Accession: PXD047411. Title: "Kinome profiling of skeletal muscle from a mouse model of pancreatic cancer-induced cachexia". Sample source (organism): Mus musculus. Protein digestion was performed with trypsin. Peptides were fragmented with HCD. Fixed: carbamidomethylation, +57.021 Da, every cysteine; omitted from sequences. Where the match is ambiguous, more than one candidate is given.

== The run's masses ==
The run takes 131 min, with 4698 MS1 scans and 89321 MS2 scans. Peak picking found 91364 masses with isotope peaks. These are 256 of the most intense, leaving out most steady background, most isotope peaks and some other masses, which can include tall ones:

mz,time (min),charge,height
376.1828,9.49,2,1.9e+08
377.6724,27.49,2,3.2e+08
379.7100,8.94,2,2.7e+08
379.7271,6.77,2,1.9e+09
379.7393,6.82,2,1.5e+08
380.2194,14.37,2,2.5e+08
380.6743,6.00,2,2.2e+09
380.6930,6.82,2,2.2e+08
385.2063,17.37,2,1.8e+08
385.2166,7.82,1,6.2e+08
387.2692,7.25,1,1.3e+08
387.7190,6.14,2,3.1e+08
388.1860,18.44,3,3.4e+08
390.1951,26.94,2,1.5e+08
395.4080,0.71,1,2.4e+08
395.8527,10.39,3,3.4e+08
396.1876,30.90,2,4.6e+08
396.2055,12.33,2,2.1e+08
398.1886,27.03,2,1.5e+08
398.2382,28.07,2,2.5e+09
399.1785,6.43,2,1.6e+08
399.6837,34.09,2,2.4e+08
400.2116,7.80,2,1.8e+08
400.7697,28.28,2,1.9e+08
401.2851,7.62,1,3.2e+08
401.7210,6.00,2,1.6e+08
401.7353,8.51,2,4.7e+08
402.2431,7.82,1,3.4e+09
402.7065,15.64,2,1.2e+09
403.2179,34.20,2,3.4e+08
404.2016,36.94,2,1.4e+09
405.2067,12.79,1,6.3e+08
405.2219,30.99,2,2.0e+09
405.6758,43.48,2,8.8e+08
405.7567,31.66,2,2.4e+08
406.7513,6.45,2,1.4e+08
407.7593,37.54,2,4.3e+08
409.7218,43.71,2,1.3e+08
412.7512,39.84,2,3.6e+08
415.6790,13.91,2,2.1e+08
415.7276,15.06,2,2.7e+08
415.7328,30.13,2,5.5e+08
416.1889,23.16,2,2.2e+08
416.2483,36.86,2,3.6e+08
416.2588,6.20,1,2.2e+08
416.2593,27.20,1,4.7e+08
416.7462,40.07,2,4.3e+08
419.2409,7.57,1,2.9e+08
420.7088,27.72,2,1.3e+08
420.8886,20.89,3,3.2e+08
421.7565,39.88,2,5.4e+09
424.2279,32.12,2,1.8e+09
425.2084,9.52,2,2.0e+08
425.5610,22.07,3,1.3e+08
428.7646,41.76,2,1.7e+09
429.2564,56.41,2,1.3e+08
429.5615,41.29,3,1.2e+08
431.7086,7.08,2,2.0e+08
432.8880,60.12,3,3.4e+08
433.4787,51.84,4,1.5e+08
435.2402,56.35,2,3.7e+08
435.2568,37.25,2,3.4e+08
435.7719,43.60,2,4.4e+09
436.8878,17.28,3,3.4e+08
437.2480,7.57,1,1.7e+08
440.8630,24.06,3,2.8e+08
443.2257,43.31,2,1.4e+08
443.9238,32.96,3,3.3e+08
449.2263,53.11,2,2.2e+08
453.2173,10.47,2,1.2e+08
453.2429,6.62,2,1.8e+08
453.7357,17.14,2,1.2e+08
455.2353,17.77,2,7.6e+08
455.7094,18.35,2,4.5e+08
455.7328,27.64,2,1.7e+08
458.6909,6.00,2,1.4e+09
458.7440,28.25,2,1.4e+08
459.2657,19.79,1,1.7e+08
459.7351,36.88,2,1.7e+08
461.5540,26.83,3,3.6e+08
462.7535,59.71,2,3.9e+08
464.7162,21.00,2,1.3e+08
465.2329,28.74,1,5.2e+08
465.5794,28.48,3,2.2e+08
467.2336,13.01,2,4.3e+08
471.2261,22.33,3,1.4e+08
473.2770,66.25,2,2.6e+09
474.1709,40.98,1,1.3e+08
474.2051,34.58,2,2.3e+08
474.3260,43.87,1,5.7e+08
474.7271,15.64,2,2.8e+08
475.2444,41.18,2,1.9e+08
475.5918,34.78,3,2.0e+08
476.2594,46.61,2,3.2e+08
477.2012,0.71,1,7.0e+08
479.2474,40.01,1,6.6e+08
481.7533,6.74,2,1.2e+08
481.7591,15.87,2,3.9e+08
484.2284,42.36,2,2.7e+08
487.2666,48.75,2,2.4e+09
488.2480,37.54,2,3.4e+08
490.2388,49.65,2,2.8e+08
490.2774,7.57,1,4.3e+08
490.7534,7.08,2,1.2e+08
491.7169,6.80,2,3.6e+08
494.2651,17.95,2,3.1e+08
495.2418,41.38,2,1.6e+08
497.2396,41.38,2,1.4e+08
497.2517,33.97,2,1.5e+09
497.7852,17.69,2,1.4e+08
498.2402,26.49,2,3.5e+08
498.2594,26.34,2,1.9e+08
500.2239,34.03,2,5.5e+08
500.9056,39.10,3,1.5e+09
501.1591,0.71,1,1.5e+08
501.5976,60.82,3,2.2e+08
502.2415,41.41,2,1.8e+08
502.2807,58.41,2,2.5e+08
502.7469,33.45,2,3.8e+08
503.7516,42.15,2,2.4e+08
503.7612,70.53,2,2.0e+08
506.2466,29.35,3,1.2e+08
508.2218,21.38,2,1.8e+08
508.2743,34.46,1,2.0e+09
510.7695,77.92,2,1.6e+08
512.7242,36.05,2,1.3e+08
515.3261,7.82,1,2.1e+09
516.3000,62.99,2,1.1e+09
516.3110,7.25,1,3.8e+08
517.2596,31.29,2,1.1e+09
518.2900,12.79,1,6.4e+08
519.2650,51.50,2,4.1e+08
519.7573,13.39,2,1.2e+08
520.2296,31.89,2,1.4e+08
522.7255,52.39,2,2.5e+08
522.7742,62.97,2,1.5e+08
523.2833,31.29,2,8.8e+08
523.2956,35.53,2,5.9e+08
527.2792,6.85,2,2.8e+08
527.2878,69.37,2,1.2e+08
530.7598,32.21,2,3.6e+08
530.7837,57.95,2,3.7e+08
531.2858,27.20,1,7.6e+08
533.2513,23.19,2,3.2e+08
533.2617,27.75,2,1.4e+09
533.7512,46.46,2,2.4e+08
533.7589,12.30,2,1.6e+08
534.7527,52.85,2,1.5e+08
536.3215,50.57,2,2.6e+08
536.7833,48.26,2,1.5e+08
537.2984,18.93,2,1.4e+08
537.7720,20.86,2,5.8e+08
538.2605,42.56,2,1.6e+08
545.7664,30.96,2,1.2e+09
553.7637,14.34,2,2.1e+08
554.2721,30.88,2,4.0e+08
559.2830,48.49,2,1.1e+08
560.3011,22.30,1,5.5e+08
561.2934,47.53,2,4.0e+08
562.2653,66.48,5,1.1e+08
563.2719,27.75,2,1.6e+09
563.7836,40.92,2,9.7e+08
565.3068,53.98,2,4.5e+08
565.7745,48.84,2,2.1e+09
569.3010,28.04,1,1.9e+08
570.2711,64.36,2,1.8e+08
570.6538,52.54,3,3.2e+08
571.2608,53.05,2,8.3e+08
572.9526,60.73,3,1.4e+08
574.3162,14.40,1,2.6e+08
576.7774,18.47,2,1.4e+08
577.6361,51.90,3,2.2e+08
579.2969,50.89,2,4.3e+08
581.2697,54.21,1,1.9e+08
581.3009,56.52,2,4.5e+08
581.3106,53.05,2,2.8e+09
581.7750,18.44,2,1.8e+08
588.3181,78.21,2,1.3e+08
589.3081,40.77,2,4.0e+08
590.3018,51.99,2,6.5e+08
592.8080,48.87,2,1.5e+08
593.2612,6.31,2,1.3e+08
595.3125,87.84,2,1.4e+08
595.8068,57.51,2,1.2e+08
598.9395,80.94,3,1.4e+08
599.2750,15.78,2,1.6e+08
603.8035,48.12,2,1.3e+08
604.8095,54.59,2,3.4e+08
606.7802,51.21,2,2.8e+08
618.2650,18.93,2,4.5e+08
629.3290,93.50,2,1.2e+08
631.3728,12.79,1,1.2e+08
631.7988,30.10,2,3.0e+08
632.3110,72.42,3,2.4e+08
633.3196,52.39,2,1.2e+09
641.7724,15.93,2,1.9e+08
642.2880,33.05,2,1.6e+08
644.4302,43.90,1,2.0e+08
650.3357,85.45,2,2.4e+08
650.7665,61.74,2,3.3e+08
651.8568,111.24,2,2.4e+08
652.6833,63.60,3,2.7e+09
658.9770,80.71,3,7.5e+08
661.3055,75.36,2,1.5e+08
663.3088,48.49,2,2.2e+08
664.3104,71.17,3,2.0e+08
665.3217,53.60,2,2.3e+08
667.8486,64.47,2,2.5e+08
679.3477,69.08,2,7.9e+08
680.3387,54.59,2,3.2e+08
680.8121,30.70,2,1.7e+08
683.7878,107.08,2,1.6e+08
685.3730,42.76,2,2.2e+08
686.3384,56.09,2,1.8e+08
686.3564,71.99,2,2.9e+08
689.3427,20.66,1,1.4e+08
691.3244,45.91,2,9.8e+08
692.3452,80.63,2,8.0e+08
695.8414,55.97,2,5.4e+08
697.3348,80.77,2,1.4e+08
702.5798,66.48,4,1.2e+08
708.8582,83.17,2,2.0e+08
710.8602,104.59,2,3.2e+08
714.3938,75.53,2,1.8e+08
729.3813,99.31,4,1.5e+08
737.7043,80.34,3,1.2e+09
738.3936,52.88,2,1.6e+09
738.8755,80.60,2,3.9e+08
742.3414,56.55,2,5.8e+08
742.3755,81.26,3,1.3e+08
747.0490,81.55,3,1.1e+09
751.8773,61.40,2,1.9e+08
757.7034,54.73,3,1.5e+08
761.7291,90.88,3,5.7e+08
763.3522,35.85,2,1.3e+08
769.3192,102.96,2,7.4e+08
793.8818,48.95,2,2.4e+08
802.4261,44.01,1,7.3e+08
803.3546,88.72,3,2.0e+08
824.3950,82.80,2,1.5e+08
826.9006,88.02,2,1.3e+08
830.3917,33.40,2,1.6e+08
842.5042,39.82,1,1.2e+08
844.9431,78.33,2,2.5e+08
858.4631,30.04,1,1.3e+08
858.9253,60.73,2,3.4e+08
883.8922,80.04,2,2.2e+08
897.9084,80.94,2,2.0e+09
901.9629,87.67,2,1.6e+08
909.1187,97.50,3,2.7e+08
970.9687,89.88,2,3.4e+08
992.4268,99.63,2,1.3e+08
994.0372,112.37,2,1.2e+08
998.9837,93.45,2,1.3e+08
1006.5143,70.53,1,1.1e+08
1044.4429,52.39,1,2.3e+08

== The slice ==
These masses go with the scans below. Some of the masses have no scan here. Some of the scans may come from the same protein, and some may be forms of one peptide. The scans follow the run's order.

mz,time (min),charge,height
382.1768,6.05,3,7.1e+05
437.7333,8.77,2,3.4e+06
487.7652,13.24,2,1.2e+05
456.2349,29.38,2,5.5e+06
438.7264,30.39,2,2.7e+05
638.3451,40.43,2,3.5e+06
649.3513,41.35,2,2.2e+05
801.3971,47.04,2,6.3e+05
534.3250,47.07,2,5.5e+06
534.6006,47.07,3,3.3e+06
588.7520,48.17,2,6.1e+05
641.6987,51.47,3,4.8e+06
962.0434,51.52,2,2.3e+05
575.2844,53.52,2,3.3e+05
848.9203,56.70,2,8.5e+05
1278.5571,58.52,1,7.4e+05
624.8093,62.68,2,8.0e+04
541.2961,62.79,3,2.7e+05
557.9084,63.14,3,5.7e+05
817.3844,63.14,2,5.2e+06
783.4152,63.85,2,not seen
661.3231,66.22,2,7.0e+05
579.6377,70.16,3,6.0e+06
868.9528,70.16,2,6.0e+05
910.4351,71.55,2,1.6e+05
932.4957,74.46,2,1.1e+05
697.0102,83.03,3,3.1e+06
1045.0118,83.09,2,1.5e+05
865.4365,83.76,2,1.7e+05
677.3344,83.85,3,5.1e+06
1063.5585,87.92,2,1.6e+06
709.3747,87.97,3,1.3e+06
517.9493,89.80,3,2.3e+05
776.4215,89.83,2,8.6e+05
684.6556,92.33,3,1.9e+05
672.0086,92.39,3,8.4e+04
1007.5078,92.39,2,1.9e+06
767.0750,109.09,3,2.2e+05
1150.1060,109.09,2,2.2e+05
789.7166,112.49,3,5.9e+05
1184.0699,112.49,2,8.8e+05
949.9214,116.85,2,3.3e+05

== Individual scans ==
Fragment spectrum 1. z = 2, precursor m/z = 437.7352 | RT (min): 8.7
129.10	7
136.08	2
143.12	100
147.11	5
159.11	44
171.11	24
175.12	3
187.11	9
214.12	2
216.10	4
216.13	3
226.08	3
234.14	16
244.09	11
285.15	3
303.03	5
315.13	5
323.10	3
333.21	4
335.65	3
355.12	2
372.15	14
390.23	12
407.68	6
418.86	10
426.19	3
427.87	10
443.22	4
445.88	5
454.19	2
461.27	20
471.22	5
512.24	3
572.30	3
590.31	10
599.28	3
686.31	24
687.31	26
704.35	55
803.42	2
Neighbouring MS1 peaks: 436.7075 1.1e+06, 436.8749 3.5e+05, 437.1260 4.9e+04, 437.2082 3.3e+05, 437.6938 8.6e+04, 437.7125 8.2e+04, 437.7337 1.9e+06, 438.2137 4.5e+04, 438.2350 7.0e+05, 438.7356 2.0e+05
Marked peaks: 147.11 y(1), 234.14 y(2), 333.21 y(3), 390.23 y(4), 461.27 y(5), 590.31 y(6), 704.35 y(7), 803.42 y(8), 171.11 b(2), 285.15 b(3), 129.10 y(1)-H2O, 216.13 y(2)-H2O, 187.11 y(4)-NH3++, 572.30 y(6)-H2O, 143.12 a(2), 214.12 int VN, 216.10 int NE-CO, 226.08 int NE-H2O, 244.09 int NE, 315.13 int NEA, 372.15 int NEAG
Shortlist:
#1 AVNEAGVSK: almost certain

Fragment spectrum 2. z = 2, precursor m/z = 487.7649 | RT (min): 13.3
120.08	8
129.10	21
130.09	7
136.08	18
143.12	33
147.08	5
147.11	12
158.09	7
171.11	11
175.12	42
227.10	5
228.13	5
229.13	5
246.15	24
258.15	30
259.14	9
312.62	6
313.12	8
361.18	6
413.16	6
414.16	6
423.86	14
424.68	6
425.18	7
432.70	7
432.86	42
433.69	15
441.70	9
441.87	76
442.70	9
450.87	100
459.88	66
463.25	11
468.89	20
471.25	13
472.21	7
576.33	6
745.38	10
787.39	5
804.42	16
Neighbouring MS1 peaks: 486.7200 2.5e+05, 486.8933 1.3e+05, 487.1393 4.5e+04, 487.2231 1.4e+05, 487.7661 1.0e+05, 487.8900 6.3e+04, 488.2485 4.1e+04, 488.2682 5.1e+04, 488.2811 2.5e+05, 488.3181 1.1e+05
Marked peaks: 147.11 y(1), 463.25 y(5), 576.33 y(6), 804.42 y(8), 171.11 b(2), 129.10 y(1)-H2O, 130.09 y(1)-NH3, 787.39 y(8)-NH3, 143.12 a(2)
Shortlist:
#1 AVNNLGTASK: highly likely

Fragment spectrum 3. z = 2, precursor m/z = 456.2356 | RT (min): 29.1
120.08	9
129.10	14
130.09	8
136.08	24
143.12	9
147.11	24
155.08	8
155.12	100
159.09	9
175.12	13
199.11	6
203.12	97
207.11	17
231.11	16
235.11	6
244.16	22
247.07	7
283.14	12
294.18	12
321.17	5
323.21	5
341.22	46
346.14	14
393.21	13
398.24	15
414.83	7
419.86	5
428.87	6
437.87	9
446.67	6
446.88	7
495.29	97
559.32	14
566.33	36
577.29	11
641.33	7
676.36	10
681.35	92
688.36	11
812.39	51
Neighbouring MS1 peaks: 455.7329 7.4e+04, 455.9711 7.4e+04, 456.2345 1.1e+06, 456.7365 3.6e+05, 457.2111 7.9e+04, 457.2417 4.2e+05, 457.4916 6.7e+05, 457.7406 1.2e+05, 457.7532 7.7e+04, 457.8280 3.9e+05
Marked peaks: 147.11 y(1), 244.16 y(2), 341.22 y(3), 398.24 y(4), 495.29 y(5), 566.33 y(6), 681.35 y(7), 812.39 y(8), 231.11 b(2), 346.14 b(3), 129.10 y(1)-H2O, 130.09 y(1)-NH3, 323.21 y(3)-H2O, 203.12 a(2), 155.08 int PG, 247.07 int MD
Shortlist:
#1 VMDAPGPPK: almost certain

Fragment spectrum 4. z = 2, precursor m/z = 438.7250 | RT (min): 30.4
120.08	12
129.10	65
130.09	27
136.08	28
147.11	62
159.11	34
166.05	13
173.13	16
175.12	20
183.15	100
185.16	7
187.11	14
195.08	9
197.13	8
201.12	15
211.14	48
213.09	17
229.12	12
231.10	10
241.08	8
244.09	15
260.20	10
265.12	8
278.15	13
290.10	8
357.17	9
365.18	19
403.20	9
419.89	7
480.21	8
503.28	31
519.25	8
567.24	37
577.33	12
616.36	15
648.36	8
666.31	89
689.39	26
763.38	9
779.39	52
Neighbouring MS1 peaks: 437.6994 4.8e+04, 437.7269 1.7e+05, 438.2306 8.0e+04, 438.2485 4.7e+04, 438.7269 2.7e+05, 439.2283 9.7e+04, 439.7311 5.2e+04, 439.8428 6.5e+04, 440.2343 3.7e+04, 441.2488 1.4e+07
Marked peaks: 147.11 y(1), 278.15 y(2), 365.18 y(3), 480.21 y(4), 567.24 y(5), 666.31 y(6), 779.39 y(7), 211.14 b(2), 129.10 y(1)-H2O, 130.09 y(1)-NH3, 183.15 a(2), 159.11 int VS-CO, 187.11 int VS, 290.10 int SDS
Shortlist:
#1 PLVSDSMK: almost certain

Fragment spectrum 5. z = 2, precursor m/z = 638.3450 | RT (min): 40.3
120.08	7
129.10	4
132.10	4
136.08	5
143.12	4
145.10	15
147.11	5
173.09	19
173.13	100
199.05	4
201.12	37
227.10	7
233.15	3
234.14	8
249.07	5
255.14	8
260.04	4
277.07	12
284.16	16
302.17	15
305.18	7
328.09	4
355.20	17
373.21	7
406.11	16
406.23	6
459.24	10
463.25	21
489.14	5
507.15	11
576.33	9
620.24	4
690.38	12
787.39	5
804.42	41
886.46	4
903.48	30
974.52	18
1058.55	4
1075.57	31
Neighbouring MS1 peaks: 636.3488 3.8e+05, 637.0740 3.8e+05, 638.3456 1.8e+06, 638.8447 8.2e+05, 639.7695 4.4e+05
Relative to scan 2, this peptide measures about 301.16 Da heavier. Shared peaks include that scan's y(1), y(5), y(6) and y(8).
Marked peaks: 147.11 y(1), 234.14 y(2), 305.18 y(3), 406.23 y(4), 463.25 y(5), 576.33 y(6), 690.38 y(7), 804.42 y(8), 903.48 y(9), 974.52 y(10), 1075.57 y(11), 201.12 b(2), 302.17 b(3), 373.21 b(4), 129.10 y(1)-H2O, 787.39 y(8)-NH3, 886.46 y(9)-NH3, 1058.55 y(11)-NH3, 284.16 b(3)-H2O, 355.20 b(4)-H2O, 173.13 a(2), 145.10 int TA-CO, 173.09 int TA
Shortlist:
#1 SITAVNNLGTASK: almost certain

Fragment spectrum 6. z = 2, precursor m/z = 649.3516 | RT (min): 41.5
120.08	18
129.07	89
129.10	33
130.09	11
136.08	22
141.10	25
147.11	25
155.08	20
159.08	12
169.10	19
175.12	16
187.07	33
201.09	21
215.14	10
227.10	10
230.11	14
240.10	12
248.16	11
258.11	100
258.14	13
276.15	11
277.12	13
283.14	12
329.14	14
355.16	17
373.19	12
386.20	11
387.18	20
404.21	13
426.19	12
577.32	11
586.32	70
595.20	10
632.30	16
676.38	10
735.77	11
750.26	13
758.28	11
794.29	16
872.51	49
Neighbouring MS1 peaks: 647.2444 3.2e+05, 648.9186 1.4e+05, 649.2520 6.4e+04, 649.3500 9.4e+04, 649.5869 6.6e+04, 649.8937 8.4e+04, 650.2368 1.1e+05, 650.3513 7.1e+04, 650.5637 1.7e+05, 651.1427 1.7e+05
Marked peaks: 147.11 y(1), 248.16 y(2), 577.32 y(5), 676.38 y(6), 872.51 y(8), 169.10 b(2), 426.19 b(4), 129.10 y(1)-H2O, 130.09 y(1)-NH3, 141.10 a(2)
Shortlist:
#1 APEQPVVTEVTK: almost certain

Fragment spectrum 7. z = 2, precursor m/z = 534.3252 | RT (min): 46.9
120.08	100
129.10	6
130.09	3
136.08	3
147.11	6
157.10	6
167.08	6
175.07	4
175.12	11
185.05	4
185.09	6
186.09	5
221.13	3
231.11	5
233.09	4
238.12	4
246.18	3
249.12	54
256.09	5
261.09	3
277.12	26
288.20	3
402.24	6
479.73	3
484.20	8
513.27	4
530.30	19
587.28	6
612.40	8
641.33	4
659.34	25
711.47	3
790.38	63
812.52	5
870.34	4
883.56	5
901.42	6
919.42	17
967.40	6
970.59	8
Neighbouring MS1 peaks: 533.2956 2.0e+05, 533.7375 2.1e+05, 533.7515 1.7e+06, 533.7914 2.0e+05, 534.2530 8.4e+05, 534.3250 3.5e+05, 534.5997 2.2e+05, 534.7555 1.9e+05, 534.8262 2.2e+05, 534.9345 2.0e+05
Marked peaks: 147.11 y(1), 246.18 y(2), 612.40 y(6), 711.47 y(7), 812.52 y(8), 883.56 y(9), 970.59 y(10), 185.09 b(2), 129.10 y(1)-H2O, 130.09 y(1)-NH3, 167.08 b(2)-H2O, 238.12 b(3)-H2O, 157.10 a(2)
Shortlist:
#1 PSATVGPVIVK: highly likely

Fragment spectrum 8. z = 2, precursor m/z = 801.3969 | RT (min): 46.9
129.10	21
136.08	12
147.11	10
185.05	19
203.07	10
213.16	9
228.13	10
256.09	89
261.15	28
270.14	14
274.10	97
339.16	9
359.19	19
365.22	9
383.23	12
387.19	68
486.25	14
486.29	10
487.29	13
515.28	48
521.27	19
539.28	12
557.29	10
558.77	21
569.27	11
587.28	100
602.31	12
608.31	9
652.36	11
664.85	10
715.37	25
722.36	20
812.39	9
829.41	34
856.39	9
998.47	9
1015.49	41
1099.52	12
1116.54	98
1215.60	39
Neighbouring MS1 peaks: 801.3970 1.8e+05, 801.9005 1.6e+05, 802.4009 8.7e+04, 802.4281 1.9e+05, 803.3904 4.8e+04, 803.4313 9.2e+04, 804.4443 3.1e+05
Marked peaks: 147.11 y(1), 261.15 y(3), 587.28 y(6), 715.37 y(7), 829.41 y(8), 1015.49 y(9), 1116.54 y(10), 558.77 y(10)++, 1215.60 y(11), 608.31 y(11)++, 664.85 y(12)++, 203.07 b(2), 274.10 b(3), 387.19 b(4), 486.25 b(5), 129.10 y(1)-H2O, 569.27 y(6)-H2O, 812.39 y(8)-NH3, 998.47 y(9)-NH3, 1099.52 y(10)-NH3, 185.05 b(2)-H2O, 256.09 b(3)-H2O, 359.19 a(4), 213.16 int LV
Shortlist:
#1 DSALVTWNKPNDGGK: almost certain

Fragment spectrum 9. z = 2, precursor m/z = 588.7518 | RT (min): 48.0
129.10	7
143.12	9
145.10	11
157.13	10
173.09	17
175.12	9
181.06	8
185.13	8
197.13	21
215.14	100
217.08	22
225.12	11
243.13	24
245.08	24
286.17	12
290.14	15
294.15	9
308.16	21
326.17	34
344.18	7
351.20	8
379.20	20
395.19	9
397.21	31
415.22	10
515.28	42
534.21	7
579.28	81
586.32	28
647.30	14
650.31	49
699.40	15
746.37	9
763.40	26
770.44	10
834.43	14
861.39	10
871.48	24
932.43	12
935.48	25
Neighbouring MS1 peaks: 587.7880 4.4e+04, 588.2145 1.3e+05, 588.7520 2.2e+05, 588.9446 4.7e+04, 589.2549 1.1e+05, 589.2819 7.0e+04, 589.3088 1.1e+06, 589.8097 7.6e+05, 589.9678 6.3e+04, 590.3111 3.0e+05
Marked peaks: 175.12 y(1), 290.14 y(2), 534.21 y(4), 647.30 y(5), 746.37 y(6), 861.39 y(7), 932.43 y(8), 245.08 b(2), 217.08 a(2)
Shortlist:
#1 DEADVLEDDR: highly likely
Likely interfering peptide: EITALAPSTM[Oxidation]K (2+, m/z 589.31): 243.13 b(2), 294.15 y(2), 344.18 b(3), 395.19 y(3), 415.22 b(4), 579.28 y(5), 650.31 y(6), 763.40 y(7), 834.43 y(8), 935.48 y(9)

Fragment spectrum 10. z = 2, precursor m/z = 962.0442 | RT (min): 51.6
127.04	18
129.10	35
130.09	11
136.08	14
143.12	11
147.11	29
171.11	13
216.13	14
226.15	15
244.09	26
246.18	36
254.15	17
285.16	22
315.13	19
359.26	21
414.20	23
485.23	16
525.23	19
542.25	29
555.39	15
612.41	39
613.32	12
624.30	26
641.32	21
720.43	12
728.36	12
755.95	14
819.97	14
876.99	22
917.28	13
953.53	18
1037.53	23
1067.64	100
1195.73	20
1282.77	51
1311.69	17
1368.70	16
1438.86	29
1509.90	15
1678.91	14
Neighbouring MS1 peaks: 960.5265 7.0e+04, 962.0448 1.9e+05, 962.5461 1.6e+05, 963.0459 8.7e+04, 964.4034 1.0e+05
Compared with scan 7, the neutral mass is about 855.44 Da heavier. Shared peaks include that scan's y(1), y(2) and y(6).
Marked peaks: 147.11 y(1), 246.18 y(2), 359.26 y(3), 555.39 y(5), 612.41 y(6), 1067.64 y(11), 1195.73 y(12), 1282.77 y(13), 1438.86 y(15), 1509.90 y(16), 819.97 y(17)++, 876.99 y(18)++, 171.11 b(2), 285.16 b(3), 414.20 b(4), 485.23 b(5), 542.25 b(6), 641.32 b(7), 728.36 b(8), 1311.69 b(14), 1368.70 b(15), 129.10 y(1)-H2O, 130.09 y(1)-NH3, 525.23 b(6)-NH3, 624.30 b(7)-NH3, 143.12 a(2), 613.32 a(7), 953.53 parent-NH3++, 216.13 int SK, 226.15 int KP, 244.09 int NE, 254.15 int VGP, 315.13 int NEA
Shortlist:
#1 AVNEAGVSKPSATVGPVIVK: almost certain

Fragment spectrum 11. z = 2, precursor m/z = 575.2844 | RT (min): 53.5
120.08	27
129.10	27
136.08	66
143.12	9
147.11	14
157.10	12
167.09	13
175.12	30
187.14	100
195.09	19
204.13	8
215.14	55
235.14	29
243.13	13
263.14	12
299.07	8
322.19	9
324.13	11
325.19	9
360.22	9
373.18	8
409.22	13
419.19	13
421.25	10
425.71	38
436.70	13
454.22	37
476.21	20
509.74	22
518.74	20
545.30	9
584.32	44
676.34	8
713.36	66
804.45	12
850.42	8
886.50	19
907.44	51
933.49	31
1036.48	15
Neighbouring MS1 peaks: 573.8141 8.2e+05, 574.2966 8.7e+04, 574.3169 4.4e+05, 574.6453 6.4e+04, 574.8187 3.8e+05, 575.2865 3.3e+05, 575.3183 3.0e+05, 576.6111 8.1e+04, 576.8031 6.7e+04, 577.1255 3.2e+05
Marked peaks: 175.12 y(1), 322.19 y(2), 421.25 y(3), 584.32 y(4), 713.36 y(5), 850.42 y(6), 425.71 y(6)++, 907.44 y(7), 454.22 y(7)++, 1036.48 y(8), 518.74 y(8)++, 243.13 b(2), 509.74 y(8)-H2O++, 215.14 a(2), 167.09 int GH-CO, 195.09 int GH, 235.14 int YV-CO, 263.14 int YV, 324.13 int EGH, 120.08 Imm-F, 136.08 Imm-Y
Shortlist:
#1 LEGHEYVFR: almost certain

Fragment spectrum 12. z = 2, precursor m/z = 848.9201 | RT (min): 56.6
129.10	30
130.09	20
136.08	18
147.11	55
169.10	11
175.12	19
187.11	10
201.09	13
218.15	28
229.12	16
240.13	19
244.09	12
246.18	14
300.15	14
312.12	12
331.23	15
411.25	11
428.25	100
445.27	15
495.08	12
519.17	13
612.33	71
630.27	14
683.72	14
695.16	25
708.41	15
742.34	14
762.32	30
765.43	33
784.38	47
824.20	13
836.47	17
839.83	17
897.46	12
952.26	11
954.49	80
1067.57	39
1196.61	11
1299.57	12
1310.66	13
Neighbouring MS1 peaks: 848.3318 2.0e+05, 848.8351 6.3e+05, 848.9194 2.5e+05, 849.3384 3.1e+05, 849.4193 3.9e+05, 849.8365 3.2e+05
Marked peaks: 147.11 y(1), 428.25 y(4), 612.33 y(6), 784.38 y(8), 897.46 y(9), 954.49 y(10), 1067.57 y(11), 1196.61 y(12), 1310.66 y(13), 187.11 b(2), 630.27 b(6), 129.10 y(1)-H2O, 130.09 y(1)-NH3, 169.10 b(2)-H2O, 240.13 b(3)-H2O, 201.09 int AE, 244.09 int EN, 300.15 int EIG
Shortlist:
#1 VSAENEIGIGDPSPPSK: almost certain

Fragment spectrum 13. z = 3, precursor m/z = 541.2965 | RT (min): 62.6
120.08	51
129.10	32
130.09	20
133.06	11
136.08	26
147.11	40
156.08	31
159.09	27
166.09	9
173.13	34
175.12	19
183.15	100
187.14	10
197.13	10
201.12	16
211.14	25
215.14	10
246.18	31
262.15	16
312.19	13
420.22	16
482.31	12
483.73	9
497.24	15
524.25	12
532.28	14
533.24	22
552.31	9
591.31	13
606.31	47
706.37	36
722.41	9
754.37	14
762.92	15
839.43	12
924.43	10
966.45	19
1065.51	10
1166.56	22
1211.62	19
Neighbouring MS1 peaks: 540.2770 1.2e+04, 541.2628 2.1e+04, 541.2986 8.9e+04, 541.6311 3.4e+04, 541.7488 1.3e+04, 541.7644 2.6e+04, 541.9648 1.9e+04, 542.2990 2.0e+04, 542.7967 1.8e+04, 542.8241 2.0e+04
Marked peaks: 147.11 y(1), 246.18 y(2), 1211.62 y(10), 606.31 y(10)++, 706.37 y(12)++, 762.92 y(13)++, 211.14 b(2), 312.19 b(3), 129.10 y(1)-H2O, 130.09 y(1)-NH3, 183.15 a(2), 173.13 int TV-CO, 187.14 int IT-CO, 197.13 int VP, 201.12 int TV, 215.14 int IT
Shortlist:
#1 PITVPERPEDLEVK: highly likely

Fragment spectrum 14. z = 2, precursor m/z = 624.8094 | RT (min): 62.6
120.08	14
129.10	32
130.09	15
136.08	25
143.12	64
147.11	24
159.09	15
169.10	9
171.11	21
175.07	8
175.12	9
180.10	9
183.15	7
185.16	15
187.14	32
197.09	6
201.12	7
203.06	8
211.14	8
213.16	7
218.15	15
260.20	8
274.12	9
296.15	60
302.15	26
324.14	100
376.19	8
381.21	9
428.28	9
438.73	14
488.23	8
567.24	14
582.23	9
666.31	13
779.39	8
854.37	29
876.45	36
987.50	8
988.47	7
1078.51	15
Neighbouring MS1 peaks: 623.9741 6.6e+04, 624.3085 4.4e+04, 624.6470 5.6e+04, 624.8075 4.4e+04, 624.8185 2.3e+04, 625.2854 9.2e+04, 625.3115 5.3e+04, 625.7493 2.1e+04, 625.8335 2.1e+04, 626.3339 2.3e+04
Compared with scan 4, this peptide measures about 372.17 Da heavier. Shared peaks include that scan's y(1), y(5), y(6) and y(7).
Marked peaks: 147.11 y(1), 567.24 y(5), 666.31 y(6), 779.39 y(7), 876.45 y(8), 438.73 y(8)++, 1078.51 y(10), 171.11 b(2), 129.10 y(1)-H2O, 130.09 y(1)-NH3, 143.12 a(2)
Shortlist:
#1 GISDPLVSDSMK: almost certain

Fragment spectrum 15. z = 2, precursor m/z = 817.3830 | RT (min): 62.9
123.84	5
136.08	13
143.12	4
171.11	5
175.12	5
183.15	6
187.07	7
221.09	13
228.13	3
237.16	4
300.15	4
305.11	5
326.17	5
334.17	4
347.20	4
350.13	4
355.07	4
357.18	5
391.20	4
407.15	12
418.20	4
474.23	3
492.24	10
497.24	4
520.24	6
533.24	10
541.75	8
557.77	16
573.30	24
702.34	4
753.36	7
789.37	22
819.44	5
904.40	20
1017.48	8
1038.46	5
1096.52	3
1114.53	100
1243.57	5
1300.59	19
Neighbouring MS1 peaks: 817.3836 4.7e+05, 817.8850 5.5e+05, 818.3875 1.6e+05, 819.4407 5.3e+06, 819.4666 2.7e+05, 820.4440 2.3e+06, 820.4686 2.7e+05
Marked peaks: 175.12 y(1), 347.20 y(3), 573.30 y(5), 702.34 y(6), 789.37 y(7), 904.40 y(8), 1017.48 y(9), 1114.53 y(10), 557.77 y(10)++, 1243.57 y(11), 1300.59 y(12), 221.09 b(2), 334.17 b(3), 391.20 b(4), 520.24 b(5), 1096.52 y(10)-H2O, 492.24 a(5), 143.12 int GI-CO, 171.11 int GI, 187.07 int GE, 228.13 int GIG, 300.15 int IGE, 326.17 int PLD, 357.18 int GIGE, 136.08 Imm-Y
Shortlist:
#1 YGIGEPLDSEPETAR: almost certain

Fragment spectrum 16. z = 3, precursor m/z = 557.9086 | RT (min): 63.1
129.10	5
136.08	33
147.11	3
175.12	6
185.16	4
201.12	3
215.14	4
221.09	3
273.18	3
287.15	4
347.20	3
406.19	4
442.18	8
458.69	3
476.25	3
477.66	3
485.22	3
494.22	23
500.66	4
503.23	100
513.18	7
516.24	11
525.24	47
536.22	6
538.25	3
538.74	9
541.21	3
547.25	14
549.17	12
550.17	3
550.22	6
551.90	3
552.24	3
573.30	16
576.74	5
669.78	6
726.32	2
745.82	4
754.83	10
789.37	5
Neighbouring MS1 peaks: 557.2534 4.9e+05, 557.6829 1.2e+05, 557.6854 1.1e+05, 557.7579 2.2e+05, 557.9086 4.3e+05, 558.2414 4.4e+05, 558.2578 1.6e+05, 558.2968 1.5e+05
Relative to scan 15, the neutral mass is about 37.95 Da heavier. Shared peaks include scan 15's b(2), y(1), y(3), y(5) and y(7). Shifted by that mass, divided by the ion's charge: that scan's y(10)++ to 576.74.
Marked peaks: 175.12 y(1), 347.20 y(3), 476.25 y(4), 573.30 y(5), 287.15 y(5)++, 789.37 y(7), 576.74 y(10)++, 669.78 y(12)++, 726.32 y(13)++, 754.83 y(14)++, 221.09 b(2), 745.82 y(14)-H2O++, 551.90 parent-H2O+++, 552.24 parent-NH3+++, 136.08 Imm-Y
Shortlist:
#1 YGIGEPLDSEPETAR with a calcium ion in place of two protons (+37.947 Da) (unlocalised): highly likely

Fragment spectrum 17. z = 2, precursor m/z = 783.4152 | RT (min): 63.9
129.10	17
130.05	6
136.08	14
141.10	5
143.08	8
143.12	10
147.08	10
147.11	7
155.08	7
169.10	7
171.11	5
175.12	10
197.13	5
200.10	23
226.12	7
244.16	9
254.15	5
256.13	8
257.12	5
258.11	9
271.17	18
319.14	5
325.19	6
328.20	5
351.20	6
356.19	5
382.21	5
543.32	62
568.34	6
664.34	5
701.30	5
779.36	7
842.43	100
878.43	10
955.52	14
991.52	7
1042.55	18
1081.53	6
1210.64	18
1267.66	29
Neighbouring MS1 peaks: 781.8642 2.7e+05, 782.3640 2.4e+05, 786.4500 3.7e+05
Marked peaks: 175.12 y(1), 543.32 y(5), 842.43 y(8), 955.52 y(9), 1042.55 y(10), 1210.64 y(12), 1267.66 y(13), 143.08 b(2), 200.10 b(3), 356.19 b(5), 328.20 a(5), 141.10 int PA-CO, 155.08 int GP, 169.10 int PA, 197.13 int PV, 226.12 int GPA, 254.15 int VGP, 256.13 int PAS, 325.19 int VGPA
Shortlist:
#1 AAGVGPASLPSDPVTAR: almost certain

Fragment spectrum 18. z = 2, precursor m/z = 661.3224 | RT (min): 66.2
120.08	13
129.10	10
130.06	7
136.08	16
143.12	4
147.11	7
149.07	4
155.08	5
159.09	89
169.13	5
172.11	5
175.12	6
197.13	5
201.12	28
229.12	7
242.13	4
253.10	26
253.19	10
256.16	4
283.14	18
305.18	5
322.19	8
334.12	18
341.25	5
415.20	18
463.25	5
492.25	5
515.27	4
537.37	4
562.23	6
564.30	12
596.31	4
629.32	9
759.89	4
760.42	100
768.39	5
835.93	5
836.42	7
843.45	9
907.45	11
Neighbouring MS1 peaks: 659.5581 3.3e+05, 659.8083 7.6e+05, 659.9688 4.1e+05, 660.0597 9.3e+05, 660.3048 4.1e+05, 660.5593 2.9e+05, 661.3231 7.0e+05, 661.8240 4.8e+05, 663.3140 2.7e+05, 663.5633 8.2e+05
Marked peaks: 147.11 y(1), 305.18 y(3), 463.25 y(5), 564.30 y(6), 760.42 y(8), 907.45 y(9), 229.12 b(2), 415.20 b(3), 562.23 b(4), 129.10 y(1)-H2O, 843.45 y(9)-CH4SO, 201.12 a(2), 629.32 parent-CH4SO++, 169.13 int PV-CO, 197.13 int PV, 334.12 int WM[Oxidation], 159.09 Imm-W
Shortlist:
#1 DIWM[Oxidation]PVTSASAK: almost certain

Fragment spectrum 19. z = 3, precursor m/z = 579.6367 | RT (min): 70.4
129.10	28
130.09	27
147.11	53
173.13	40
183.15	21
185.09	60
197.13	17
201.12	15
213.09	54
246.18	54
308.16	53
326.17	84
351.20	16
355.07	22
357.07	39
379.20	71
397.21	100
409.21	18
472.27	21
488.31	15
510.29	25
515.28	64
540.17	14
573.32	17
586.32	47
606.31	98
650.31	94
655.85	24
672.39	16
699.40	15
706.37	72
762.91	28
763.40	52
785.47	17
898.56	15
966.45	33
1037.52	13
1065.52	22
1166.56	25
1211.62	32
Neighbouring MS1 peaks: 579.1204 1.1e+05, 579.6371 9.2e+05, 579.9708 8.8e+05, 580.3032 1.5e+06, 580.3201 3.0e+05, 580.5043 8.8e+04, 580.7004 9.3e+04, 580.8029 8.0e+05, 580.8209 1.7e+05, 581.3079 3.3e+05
Relative to scan 13, the neutral mass is about 115.02 Da heavier. The peaks in common include that scan's y(1), y(2), y(10), y(10)++, y(12)++ and y(13)++. Moved by the same mass: scan 13's b(2) to 326.17 (b(3) here).
Marked peaks: 147.11 y(1), 246.18 y(2), 488.31 y(4), 1211.62 y(10), 606.31 y(10)++, 655.85 y(11)++, 706.37 y(12)++, 762.91 y(13)++, 213.09 b(2), 326.17 b(3), 129.10 y(1)-H2O, 130.09 y(1)-NH3, 308.16 b(3)-H2O, 409.21 b(4)-H2O, 185.09 a(2), 173.13 int TV-CO, 197.13 int VP, 201.12 int TV
Shortlist:
#1 DPITVPERPEDLEVK: almost certain
Likely interfering peptide: CTLLVTPDLK (2+, m/z 580.32): 472.27 y(4), 573.32 y(5), 672.39 y(6), 785.47 y(7), 898.56 y(8)

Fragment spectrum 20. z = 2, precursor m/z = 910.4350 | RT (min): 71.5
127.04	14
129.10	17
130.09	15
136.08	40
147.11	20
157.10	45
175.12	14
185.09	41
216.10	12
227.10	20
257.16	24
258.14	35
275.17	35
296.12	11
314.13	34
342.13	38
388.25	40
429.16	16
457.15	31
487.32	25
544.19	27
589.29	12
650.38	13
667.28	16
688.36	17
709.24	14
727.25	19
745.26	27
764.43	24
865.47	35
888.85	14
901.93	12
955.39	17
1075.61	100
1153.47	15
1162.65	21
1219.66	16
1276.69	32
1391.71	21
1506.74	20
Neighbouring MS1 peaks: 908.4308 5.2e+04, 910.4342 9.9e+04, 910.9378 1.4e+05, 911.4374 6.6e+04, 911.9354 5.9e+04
Marked peaks: 147.11 y(1), 275.17 y(2), 388.25 y(3), 487.32 y(4), 650.38 y(5), 764.43 y(6), 865.47 y(7), 1075.61 y(9), 1162.65 y(10), 1219.66 y(11), 1276.69 y(12), 1391.71 y(13), 1506.74 y(14), 185.09 b(2), 314.13 b(3), 429.16 b(4), 544.19 b(5), 745.26 b(8), 955.39 b(10), 129.10 y(1)-H2O, 130.09 y(1)-NH3, 257.16 y(2)-H2O, 258.14 y(2)-NH3, 296.12 b(3)-H2O, 727.25 b(8)-H2O, 157.10 a(2), 216.10 int TN, 227.10 int PE, 342.13 int PED, 457.15 int PEDD, 589.29 int PITNY, 688.36 int PITNYV, 136.08 Imm-Y
Shortlist:
#1 SPEDDGGSPITNYVIQK: almost certain

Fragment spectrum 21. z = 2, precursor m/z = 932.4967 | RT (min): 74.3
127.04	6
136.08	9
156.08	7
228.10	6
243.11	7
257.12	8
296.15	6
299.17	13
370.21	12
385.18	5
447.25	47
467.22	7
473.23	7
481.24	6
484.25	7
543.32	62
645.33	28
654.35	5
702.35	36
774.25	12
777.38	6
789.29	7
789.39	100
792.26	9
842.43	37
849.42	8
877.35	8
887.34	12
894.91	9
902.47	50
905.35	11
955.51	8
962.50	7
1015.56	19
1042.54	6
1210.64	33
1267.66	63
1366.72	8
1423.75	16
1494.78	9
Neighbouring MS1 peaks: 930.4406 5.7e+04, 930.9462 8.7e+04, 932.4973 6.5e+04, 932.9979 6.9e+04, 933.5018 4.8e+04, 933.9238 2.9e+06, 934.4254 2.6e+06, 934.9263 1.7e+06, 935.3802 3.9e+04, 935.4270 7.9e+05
Compared with scan 17, this peptide measures about 298.16 Da heavier. Recurring here: scan 17's y(5), y(8), y(9), y(10), y(12) and y(13). Moved by the same mass: scan 17's b(5) to 654.35 (b(8) here).
Marked peaks: 543.32 y(5), 842.43 y(8), 955.51 y(9), 1042.54 y(10), 1210.64 y(12), 1267.66 y(13), 1366.72 y(14), 1423.75 y(15), 1494.78 y(16), 299.17 b(3), 370.21 b(4), 654.35 b(8), 481.24 b(6)-NH3, 257.12 int NAA
Shortlist:
#1 AINAAGVGPASLPSDPVTAR: almost certain

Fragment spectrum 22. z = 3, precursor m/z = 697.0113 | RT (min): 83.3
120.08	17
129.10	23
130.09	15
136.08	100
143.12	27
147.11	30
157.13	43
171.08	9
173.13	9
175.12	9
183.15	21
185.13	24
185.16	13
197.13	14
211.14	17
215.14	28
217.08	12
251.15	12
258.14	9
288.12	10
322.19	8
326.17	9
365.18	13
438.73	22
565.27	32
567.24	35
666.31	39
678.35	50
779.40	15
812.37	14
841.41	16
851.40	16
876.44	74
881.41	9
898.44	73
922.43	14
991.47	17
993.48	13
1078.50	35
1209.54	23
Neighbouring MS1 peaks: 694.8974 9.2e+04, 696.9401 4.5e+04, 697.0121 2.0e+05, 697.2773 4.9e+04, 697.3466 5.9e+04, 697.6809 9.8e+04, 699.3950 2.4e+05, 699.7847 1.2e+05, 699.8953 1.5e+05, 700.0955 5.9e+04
Against scan 14, this peptide measures about 840.41 Da heavier. Shared peaks include that scan's y(1), y(5), y(6), y(7), y(8), y(8)++ and y(10).
Marked peaks: 147.11 y(1), 365.18 y(3), 567.24 y(5), 666.31 y(6), 779.40 y(7), 876.44 y(8), 438.73 y(8)++, 991.47 y(9), 1078.50 y(10), 251.15 b(2), 322.19 b(3), 565.27 b(5), 678.35 b(6), 841.41 b(7), 898.44 b(8), 129.10 y(1)-H2O, 130.09 y(1)-NH3, 881.41 b(8)-NH3, 183.15 int PL-CO, 211.14 int PL, 258.14 int GIS, 326.17 int DPL, 136.08 Imm-Y
Shortlist:
#1 IHAENLYGISDPLVSDSMK: almost certain
Likely interfering peptide: AITDAAMMAEELK (2+, m/z 697.34): 185.13 b(2), 851.40 y(7), 922.43 y(8), 993.48 y(9), 1209.54 y(11)

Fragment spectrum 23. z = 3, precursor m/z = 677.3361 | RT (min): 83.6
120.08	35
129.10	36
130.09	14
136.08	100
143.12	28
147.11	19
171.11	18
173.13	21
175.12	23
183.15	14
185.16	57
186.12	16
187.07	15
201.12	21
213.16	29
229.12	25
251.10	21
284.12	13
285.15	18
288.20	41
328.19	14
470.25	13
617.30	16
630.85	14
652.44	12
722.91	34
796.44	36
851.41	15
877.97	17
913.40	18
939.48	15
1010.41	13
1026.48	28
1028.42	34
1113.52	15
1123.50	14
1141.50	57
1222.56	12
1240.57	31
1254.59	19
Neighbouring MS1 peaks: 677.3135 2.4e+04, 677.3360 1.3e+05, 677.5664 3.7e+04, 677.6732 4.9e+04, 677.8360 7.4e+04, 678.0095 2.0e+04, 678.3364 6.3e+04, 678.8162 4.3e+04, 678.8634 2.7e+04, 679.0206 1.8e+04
Marked peaks: 147.11 y(1), 851.41 y(7), 617.30 y(11)++, 171.11 b(2), 285.15 b(3), 129.10 y(1)-H2O, 130.09 y(1)-NH3, 143.12 a(2)
Shortlist:
#1 AVNVAGVGEPGEVTDVIEM[Oxidation]K: highly likely

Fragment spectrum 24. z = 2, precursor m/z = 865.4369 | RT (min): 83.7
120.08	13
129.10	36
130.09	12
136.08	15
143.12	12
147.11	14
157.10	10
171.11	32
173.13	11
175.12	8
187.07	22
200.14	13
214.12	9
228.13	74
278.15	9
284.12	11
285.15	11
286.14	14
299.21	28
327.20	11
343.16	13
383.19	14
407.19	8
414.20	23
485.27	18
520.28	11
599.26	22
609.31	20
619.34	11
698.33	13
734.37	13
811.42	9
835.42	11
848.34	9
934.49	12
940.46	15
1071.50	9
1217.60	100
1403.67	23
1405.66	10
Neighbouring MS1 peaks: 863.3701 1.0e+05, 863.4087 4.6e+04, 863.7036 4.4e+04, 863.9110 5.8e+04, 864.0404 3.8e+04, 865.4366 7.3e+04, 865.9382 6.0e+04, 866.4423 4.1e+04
Marked peaks: 147.11 y(1), 278.15 y(2), 407.19 y(3), 520.28 y(4), 619.34 y(5), 734.37 y(6), 835.42 y(7), 934.49 y(8), 1217.60 y(11), 609.31 y(11)++, 1403.67 y(13), 171.11 b(2), 228.13 b(3), 327.20 b(4), 129.10 y(1)-H2O, 130.09 y(1)-NH3, 143.12 a(2), 200.14 a(3), 299.21 a(4), 157.10 int GV, 187.07 int GE, 214.12 int GVG, 284.12 int GEP, 285.15 int AGVG, 286.14 int VGE, 343.16 int GVGE, 383.19 int VGEP, 599.26 int PGEVTD
Shortlist:
#1 VAGVGEPGEVTDVIEMK: almost certain

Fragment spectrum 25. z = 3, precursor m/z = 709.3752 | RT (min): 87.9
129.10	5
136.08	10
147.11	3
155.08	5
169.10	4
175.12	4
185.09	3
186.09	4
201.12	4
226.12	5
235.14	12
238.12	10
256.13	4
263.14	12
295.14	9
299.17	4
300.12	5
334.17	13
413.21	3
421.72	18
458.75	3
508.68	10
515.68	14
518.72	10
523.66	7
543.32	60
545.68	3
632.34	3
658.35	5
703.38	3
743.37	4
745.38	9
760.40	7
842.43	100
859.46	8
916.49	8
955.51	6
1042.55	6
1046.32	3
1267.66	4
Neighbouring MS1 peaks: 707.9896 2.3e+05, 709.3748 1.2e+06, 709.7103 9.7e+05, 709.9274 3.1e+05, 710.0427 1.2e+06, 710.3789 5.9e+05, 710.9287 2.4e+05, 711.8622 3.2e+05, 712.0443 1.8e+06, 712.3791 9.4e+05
Against scan 21, this peptide measures about 262.12 Da heavier. Recurring here: that scan's y(5), y(8), y(9), y(10) and y(13). Moved by the same mass: that scan's b(4) to 632.34 (b(6) here), b(8) to 916.49 (b(10) here).
Marked peaks: 175.12 y(1), 543.32 y(5), 658.35 y(6), 745.38 y(7), 842.43 y(8), 421.72 y(8)++, 955.51 y(9), 1042.55 y(10), 1267.66 y(13), 263.14 b(2), 334.17 b(3), 632.34 b(6), 703.38 b(7), 760.40 b(8), 859.46 b(9), 916.49 b(10), 743.37 b(8)-NH3, 235.14 a(2), 155.08 int GP, 169.10 int PA, 185.09 int PS, 186.09 int NA, 201.12 int SL, 226.12 int GPA, 238.12 int PAS-H2O, 256.13 int PAS, 299.17 int AIN, 300.12 int PSD, 136.08 Imm-Y
Shortlist:
#1 VYAINAAGVGPASLPSDPVTAR: almost certain

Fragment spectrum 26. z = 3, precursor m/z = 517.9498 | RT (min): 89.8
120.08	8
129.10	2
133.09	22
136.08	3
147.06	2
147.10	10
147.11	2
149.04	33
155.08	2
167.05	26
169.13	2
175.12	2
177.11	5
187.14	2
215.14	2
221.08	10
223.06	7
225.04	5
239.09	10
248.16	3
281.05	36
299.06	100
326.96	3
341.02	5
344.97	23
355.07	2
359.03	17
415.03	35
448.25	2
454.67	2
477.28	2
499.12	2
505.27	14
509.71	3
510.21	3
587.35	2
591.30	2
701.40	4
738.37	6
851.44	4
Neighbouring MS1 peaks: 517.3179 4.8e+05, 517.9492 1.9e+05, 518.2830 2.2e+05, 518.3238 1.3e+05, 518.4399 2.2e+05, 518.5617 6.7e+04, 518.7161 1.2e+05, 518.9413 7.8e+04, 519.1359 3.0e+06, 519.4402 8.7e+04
Marked peaks: 147.11 y(1), 248.16 y(2), 591.30 y(5), 738.37 y(6), 851.44 y(7), 155.08 b(2), 448.25 b(5), 505.27 b(6), 701.40 b(8), 129.10 y(1)-H2O, 477.28 a(6), 120.08 Imm-F
Shortlist:
#1 PGPPVGPVIFDEVTK: highly likely

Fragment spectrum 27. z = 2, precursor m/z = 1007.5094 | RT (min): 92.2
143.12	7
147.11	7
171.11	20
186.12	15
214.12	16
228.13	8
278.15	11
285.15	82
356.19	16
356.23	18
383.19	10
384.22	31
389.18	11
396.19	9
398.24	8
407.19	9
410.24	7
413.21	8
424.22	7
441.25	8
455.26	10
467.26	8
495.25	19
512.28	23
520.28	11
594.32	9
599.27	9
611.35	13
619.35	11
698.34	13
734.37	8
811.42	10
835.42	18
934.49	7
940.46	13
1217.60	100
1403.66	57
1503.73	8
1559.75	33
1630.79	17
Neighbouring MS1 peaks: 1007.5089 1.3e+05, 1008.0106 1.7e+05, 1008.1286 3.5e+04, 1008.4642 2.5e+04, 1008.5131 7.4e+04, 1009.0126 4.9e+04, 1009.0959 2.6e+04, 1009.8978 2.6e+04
Relative to scan 23, this peptide measures about 15.98 Da lighter. The peaks in common include that scan's b(2), b(3) and y(1). Moved by the same mass: that scan's y(7) to 835.42.
Marked peaks: 147.11 y(1), 278.15 y(2), 407.19 y(3), 520.28 y(4), 619.35 y(5), 734.37 y(6), 835.42 y(7), 934.49 y(8), 1217.60 y(11), 1403.66 y(13), 1559.75 y(15), 1630.79 y(16), 171.11 b(2), 285.15 b(3), 384.22 b(4), 455.26 b(5), 512.28 b(6), 611.35 b(7), 389.18 y(3)-H2O, 495.25 b(6)-NH3, 594.32 b(7)-NH3, 143.12 a(2), 356.23 a(4), 186.12 int VN-CO, 214.12 int VN, 228.13 int VAG, 383.19 int VGEP, 599.27 int PGEVTD
Shortlist:
#1 AVNVAGVGEPGEVTDVIEMK: almost certain

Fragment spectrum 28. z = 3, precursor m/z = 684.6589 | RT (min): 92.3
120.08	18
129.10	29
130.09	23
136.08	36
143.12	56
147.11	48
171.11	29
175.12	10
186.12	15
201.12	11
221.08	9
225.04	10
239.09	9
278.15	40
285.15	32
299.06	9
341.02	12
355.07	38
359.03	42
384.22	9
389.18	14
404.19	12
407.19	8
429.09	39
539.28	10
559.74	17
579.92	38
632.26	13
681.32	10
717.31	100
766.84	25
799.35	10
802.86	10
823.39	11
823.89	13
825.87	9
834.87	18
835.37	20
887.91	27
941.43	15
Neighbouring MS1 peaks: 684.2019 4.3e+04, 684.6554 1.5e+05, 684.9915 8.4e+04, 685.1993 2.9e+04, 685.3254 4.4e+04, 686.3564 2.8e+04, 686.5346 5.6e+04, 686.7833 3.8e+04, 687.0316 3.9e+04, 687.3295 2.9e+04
Marked peaks: 147.11 y(1), 278.15 y(2), 407.19 y(3), 799.35 y(15)++, 834.87 y(16)++, 941.43 y(18)++, 171.11 b(2), 285.15 b(3), 384.22 b(4), 835.37 b(9), 129.10 y(1)-H2O, 130.09 y(1)-NH3, 389.18 y(3)-H2O, 825.87 y(16)-H2O++, 143.12 a(2)
Shortlist:
#1 AVNVAGVGEPGEVTDVIEMK with a potassium ion in place of a proton (+37.956 Da) (unlocalised): about even

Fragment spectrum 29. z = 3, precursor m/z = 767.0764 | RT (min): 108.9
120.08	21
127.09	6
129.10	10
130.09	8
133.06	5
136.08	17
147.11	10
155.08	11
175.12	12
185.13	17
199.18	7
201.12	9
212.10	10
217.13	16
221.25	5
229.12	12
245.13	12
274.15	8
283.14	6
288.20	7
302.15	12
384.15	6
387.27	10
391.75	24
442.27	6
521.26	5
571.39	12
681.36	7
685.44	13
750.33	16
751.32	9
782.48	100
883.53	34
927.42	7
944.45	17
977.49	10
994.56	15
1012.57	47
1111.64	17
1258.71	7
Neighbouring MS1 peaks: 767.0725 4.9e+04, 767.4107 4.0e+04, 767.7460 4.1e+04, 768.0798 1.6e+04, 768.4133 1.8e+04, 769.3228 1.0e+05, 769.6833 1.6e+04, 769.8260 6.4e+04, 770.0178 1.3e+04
Marked peaks: 175.12 y(1), 288.20 y(2), 387.27 y(3), 571.39 y(5), 685.44 y(6), 782.48 y(7), 391.75 y(7)++, 883.53 y(8), 442.27 y(8)++, 1012.57 y(9), 1111.64 y(10), 1258.71 y(11), 185.13 b(2), 944.45 b(10), 994.56 y(9)-H2O, 681.36 b(7)-H2O, 927.42 b(10)-NH3, 127.09 int GP-CO, 155.08 int GP, 201.12 int SI, 212.10 int PN, 217.13 int PF-CO, 229.12 int VE, 245.13 int PF, 283.14 int PNA, 302.15 int IGM, 120.08 Imm-F
Shortlist:
#1 IAAENSIGMGPFVETPNALVIR: almost certain

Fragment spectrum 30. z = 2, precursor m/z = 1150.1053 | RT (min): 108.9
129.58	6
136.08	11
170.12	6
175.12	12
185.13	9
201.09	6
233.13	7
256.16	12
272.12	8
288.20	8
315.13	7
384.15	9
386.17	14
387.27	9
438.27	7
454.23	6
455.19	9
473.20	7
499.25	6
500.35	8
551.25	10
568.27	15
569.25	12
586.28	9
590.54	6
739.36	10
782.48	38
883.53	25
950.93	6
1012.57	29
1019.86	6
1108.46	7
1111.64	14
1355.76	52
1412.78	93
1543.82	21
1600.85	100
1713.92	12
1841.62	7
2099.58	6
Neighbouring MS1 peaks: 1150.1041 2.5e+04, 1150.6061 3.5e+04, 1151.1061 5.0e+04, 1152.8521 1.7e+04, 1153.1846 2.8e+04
Same neutral mass as scan 29, in a different charge state and at about the same time. The peaks in common include that scan's b(2), y(1), y(2), y(3), y(7), y(8), y(9) and y(10).
Marked peaks: 175.12 y(1), 288.20 y(2), 387.27 y(3), 500.35 y(4), 782.48 y(7), 883.53 y(8), 1012.57 y(9), 1111.64 y(10), 1355.76 y(12), 1412.78 y(13), 1543.82 y(14), 1600.85 y(15), 1713.92 y(16), 185.13 b(2), 256.16 b(3), 499.25 b(5), 586.28 b(6), 568.27 b(6)-H2O, 569.25 b(6)-NH3, 739.36 b(8)-NH3, 201.09 int AE, 272.12 int AAE, 315.13 int AEN, 386.17 int AAEN
Shortlist:
#1 IAAENSIGMGPFVETPNALVIR: almost certain

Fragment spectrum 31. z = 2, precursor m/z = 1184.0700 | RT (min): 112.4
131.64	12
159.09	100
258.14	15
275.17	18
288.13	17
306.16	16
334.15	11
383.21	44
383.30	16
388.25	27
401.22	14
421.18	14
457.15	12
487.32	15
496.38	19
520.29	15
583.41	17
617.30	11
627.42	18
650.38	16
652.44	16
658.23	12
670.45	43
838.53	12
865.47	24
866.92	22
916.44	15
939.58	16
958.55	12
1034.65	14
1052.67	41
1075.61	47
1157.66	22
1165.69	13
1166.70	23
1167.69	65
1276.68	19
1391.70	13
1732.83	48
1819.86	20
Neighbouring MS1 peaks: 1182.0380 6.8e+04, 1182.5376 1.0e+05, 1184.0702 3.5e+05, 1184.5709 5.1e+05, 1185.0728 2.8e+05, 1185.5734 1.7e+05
Compared with scan 20, this peptide measures about 547.27 Da heavier. Recurring here: scan 20's y(2), y(3), y(4), y(5), y(7), y(9), y(12) and y(13).
Marked peaks: 275.17 y(2), 388.25 y(3), 487.32 y(4), 650.38 y(5), 865.47 y(7), 1075.61 y(9), 1276.68 y(12), 1391.70 y(13), 1732.83 y(16), 866.92 y(16)++, 1819.86 y(17), 401.22 b(3), 258.14 y(2)-NH3, 383.21 b(3)-H2O, 617.30 b(5)-H2O, 288.13 int TW, 306.16 int WF-CO, 334.15 int WF, 421.18 int WFS, 457.15 int PEDD, 159.09 Imm-W
Shortlist:
#1 LTWFSPEDDGGSPITNYVIQK: almost certain

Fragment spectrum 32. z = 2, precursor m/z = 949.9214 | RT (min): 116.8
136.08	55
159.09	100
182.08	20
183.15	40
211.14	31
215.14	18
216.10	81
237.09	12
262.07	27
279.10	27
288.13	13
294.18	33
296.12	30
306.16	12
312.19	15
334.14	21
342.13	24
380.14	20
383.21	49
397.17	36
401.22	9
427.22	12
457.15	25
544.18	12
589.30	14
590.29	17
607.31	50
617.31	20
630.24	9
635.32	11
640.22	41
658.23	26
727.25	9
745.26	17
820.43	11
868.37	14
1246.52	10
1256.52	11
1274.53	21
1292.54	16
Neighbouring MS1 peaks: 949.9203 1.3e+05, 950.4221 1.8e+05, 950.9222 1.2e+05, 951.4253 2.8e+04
Against scan 31, the neutral mass is about 468.30 Da lighter. The peaks in common include that scan's b(3). Shifted by that mass: scan 31's y(5) to 182.08 (y(1) here), y(7) to 397.17 (y(3) here), y(9) to 607.31 (y(5) here).
Marked peaks: 182.08 y(1), 296.12 y(2), 397.17 y(3), 607.31 y(5), 215.14 b(2), 401.22 b(3), 635.32 b(5), 1292.54 b(12), 279.10 y(2)-NH3, 380.14 y(3)-NH3, 589.30 y(5)-H2O, 1246.52 y(12)-H2O, 383.21 b(3)-H2O, 617.31 b(5)-H2O, 1274.53 b(12)-H2O, 183.15 int PI-CO, 211.14 int PI, 216.10 int TN, 288.13 int TW, 294.18 int PIT-H2O, 312.19 int PIT, 342.13 int PED, 457.15 int PEDD, 136.08 Imm-Y, 159.09 Imm-W
Shortlist:
#1 LTWFSPEDDGGSPITNY: highly likely

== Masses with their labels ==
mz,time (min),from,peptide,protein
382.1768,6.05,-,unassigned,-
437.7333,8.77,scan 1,AVNEAGVSK,Ttn
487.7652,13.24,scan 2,AVNNLGTASK,Ttn
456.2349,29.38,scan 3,VMDAPGPPK,Ttn
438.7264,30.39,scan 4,PLVSDSMK,Ttn
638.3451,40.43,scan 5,SITAVNNLGTASK,Ttn
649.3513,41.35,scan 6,APEQPVVTEVTK,Ttn
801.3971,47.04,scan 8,DSALVTWNKPNDGGK,Ttn
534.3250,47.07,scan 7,PSATVGPVIVK,Ttn
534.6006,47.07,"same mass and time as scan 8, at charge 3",DSALVTWNKPNDGGK,Ttn
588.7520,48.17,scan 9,DEADVLEDDR,Ttn
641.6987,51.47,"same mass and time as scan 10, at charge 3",AVNEAGVSKPSATVGPVIVK,Ttn
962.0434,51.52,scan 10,AVNEAGVSKPSATVGPVIVK,Ttn
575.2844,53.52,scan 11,LEGHEYVFR,Ttn
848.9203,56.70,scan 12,VSAENEIGIGDPSPPSK,Ttn
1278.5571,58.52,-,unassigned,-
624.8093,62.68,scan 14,GISDPLVSDSMK,Ttn
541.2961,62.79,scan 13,PITVPERPEDLEVK,Ttn
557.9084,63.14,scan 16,"YGIGEPLDSEPETAR and a calcium ion in place of two protons (+37.947 Da), position not fixed by the fragments",Ttn
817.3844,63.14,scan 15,YGIGEPLDSEPETAR,Ttn
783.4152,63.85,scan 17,AAGVGPASLPSDPVTAR,Ttn
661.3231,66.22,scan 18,DIWM[Oxidation]PVTSASAK,Ttn
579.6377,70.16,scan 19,DPITVPERPEDLEVK,Ttn
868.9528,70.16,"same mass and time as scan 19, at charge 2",DPITVPERPEDLEVK,Ttn
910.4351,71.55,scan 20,SPEDDGGSPITNYVIQK,Ttn
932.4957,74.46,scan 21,AINAAGVGPASLPSDPVTAR,Ttn
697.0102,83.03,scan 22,IHAENLYGISDPLVSDSMK,Ttn
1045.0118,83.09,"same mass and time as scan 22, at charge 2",IHAENLYGISDPLVSDSMK,Ttn
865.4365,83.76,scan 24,VAGVGEPGEVTDVIEMK,Ttn
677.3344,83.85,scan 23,AVNVAGVGEPGEVTDVIEM[Oxidation]K,Ttn
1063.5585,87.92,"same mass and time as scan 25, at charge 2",VYAINAAGVGPASLPSDPVTAR,Ttn
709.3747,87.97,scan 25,VYAINAAGVGPASLPSDPVTAR,Ttn
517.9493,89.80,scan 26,PGPPVGPVIFDEVTK,Ttn
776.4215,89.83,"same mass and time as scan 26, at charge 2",PGPPVGPVIFDEVTK,Ttn
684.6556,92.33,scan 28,"AVNVAGVGEPGEVTDVIEMK plus a potassium ion in place of a proton (+37.956 Da), site not determined (only a guess)","Ttn, if the peptide is right"
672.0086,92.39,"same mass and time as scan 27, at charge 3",AVNVAGVGEPGEVTDVIEMK,Ttn
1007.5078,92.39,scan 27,AVNVAGVGEPGEVTDVIEMK,Ttn
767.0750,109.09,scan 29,IAAENSIGMGPFVETPNALVIR,Ttn
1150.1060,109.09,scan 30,IAAENSIGMGPFVETPNALVIR,Ttn
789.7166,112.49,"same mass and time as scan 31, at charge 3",LTWFSPEDDGGSPITNYVIQK,Ttn
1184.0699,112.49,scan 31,LTWFSPEDDGGSPITNYVIQK,Ttn
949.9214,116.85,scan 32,LTWFSPEDDGGSPITNY,Ttn

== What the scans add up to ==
- Scans 1, 2, 3, 4, 5, 6, 7, 8, 9, 10, 11, 12, 13, 14, 15, 16, 17, 18, 19, 20, 21, 22, 23, 24, 25, 26, 27, 29, 30, 31 and 32: 28 peptides of Titin (Ttn, A2ASS6). These scans cover residues 17697-17705, 17882-17901, 17984-17996, 18071-18079, 18086-18100, 18184-18205, 18286-18305, 18424-18444, 18479-18515, 18644-18653, 18701-18715, 18746-18757, 18775-18793, 18803-18829 and 18875-18891 of its 35213 residues. Scan 28 may belong here too.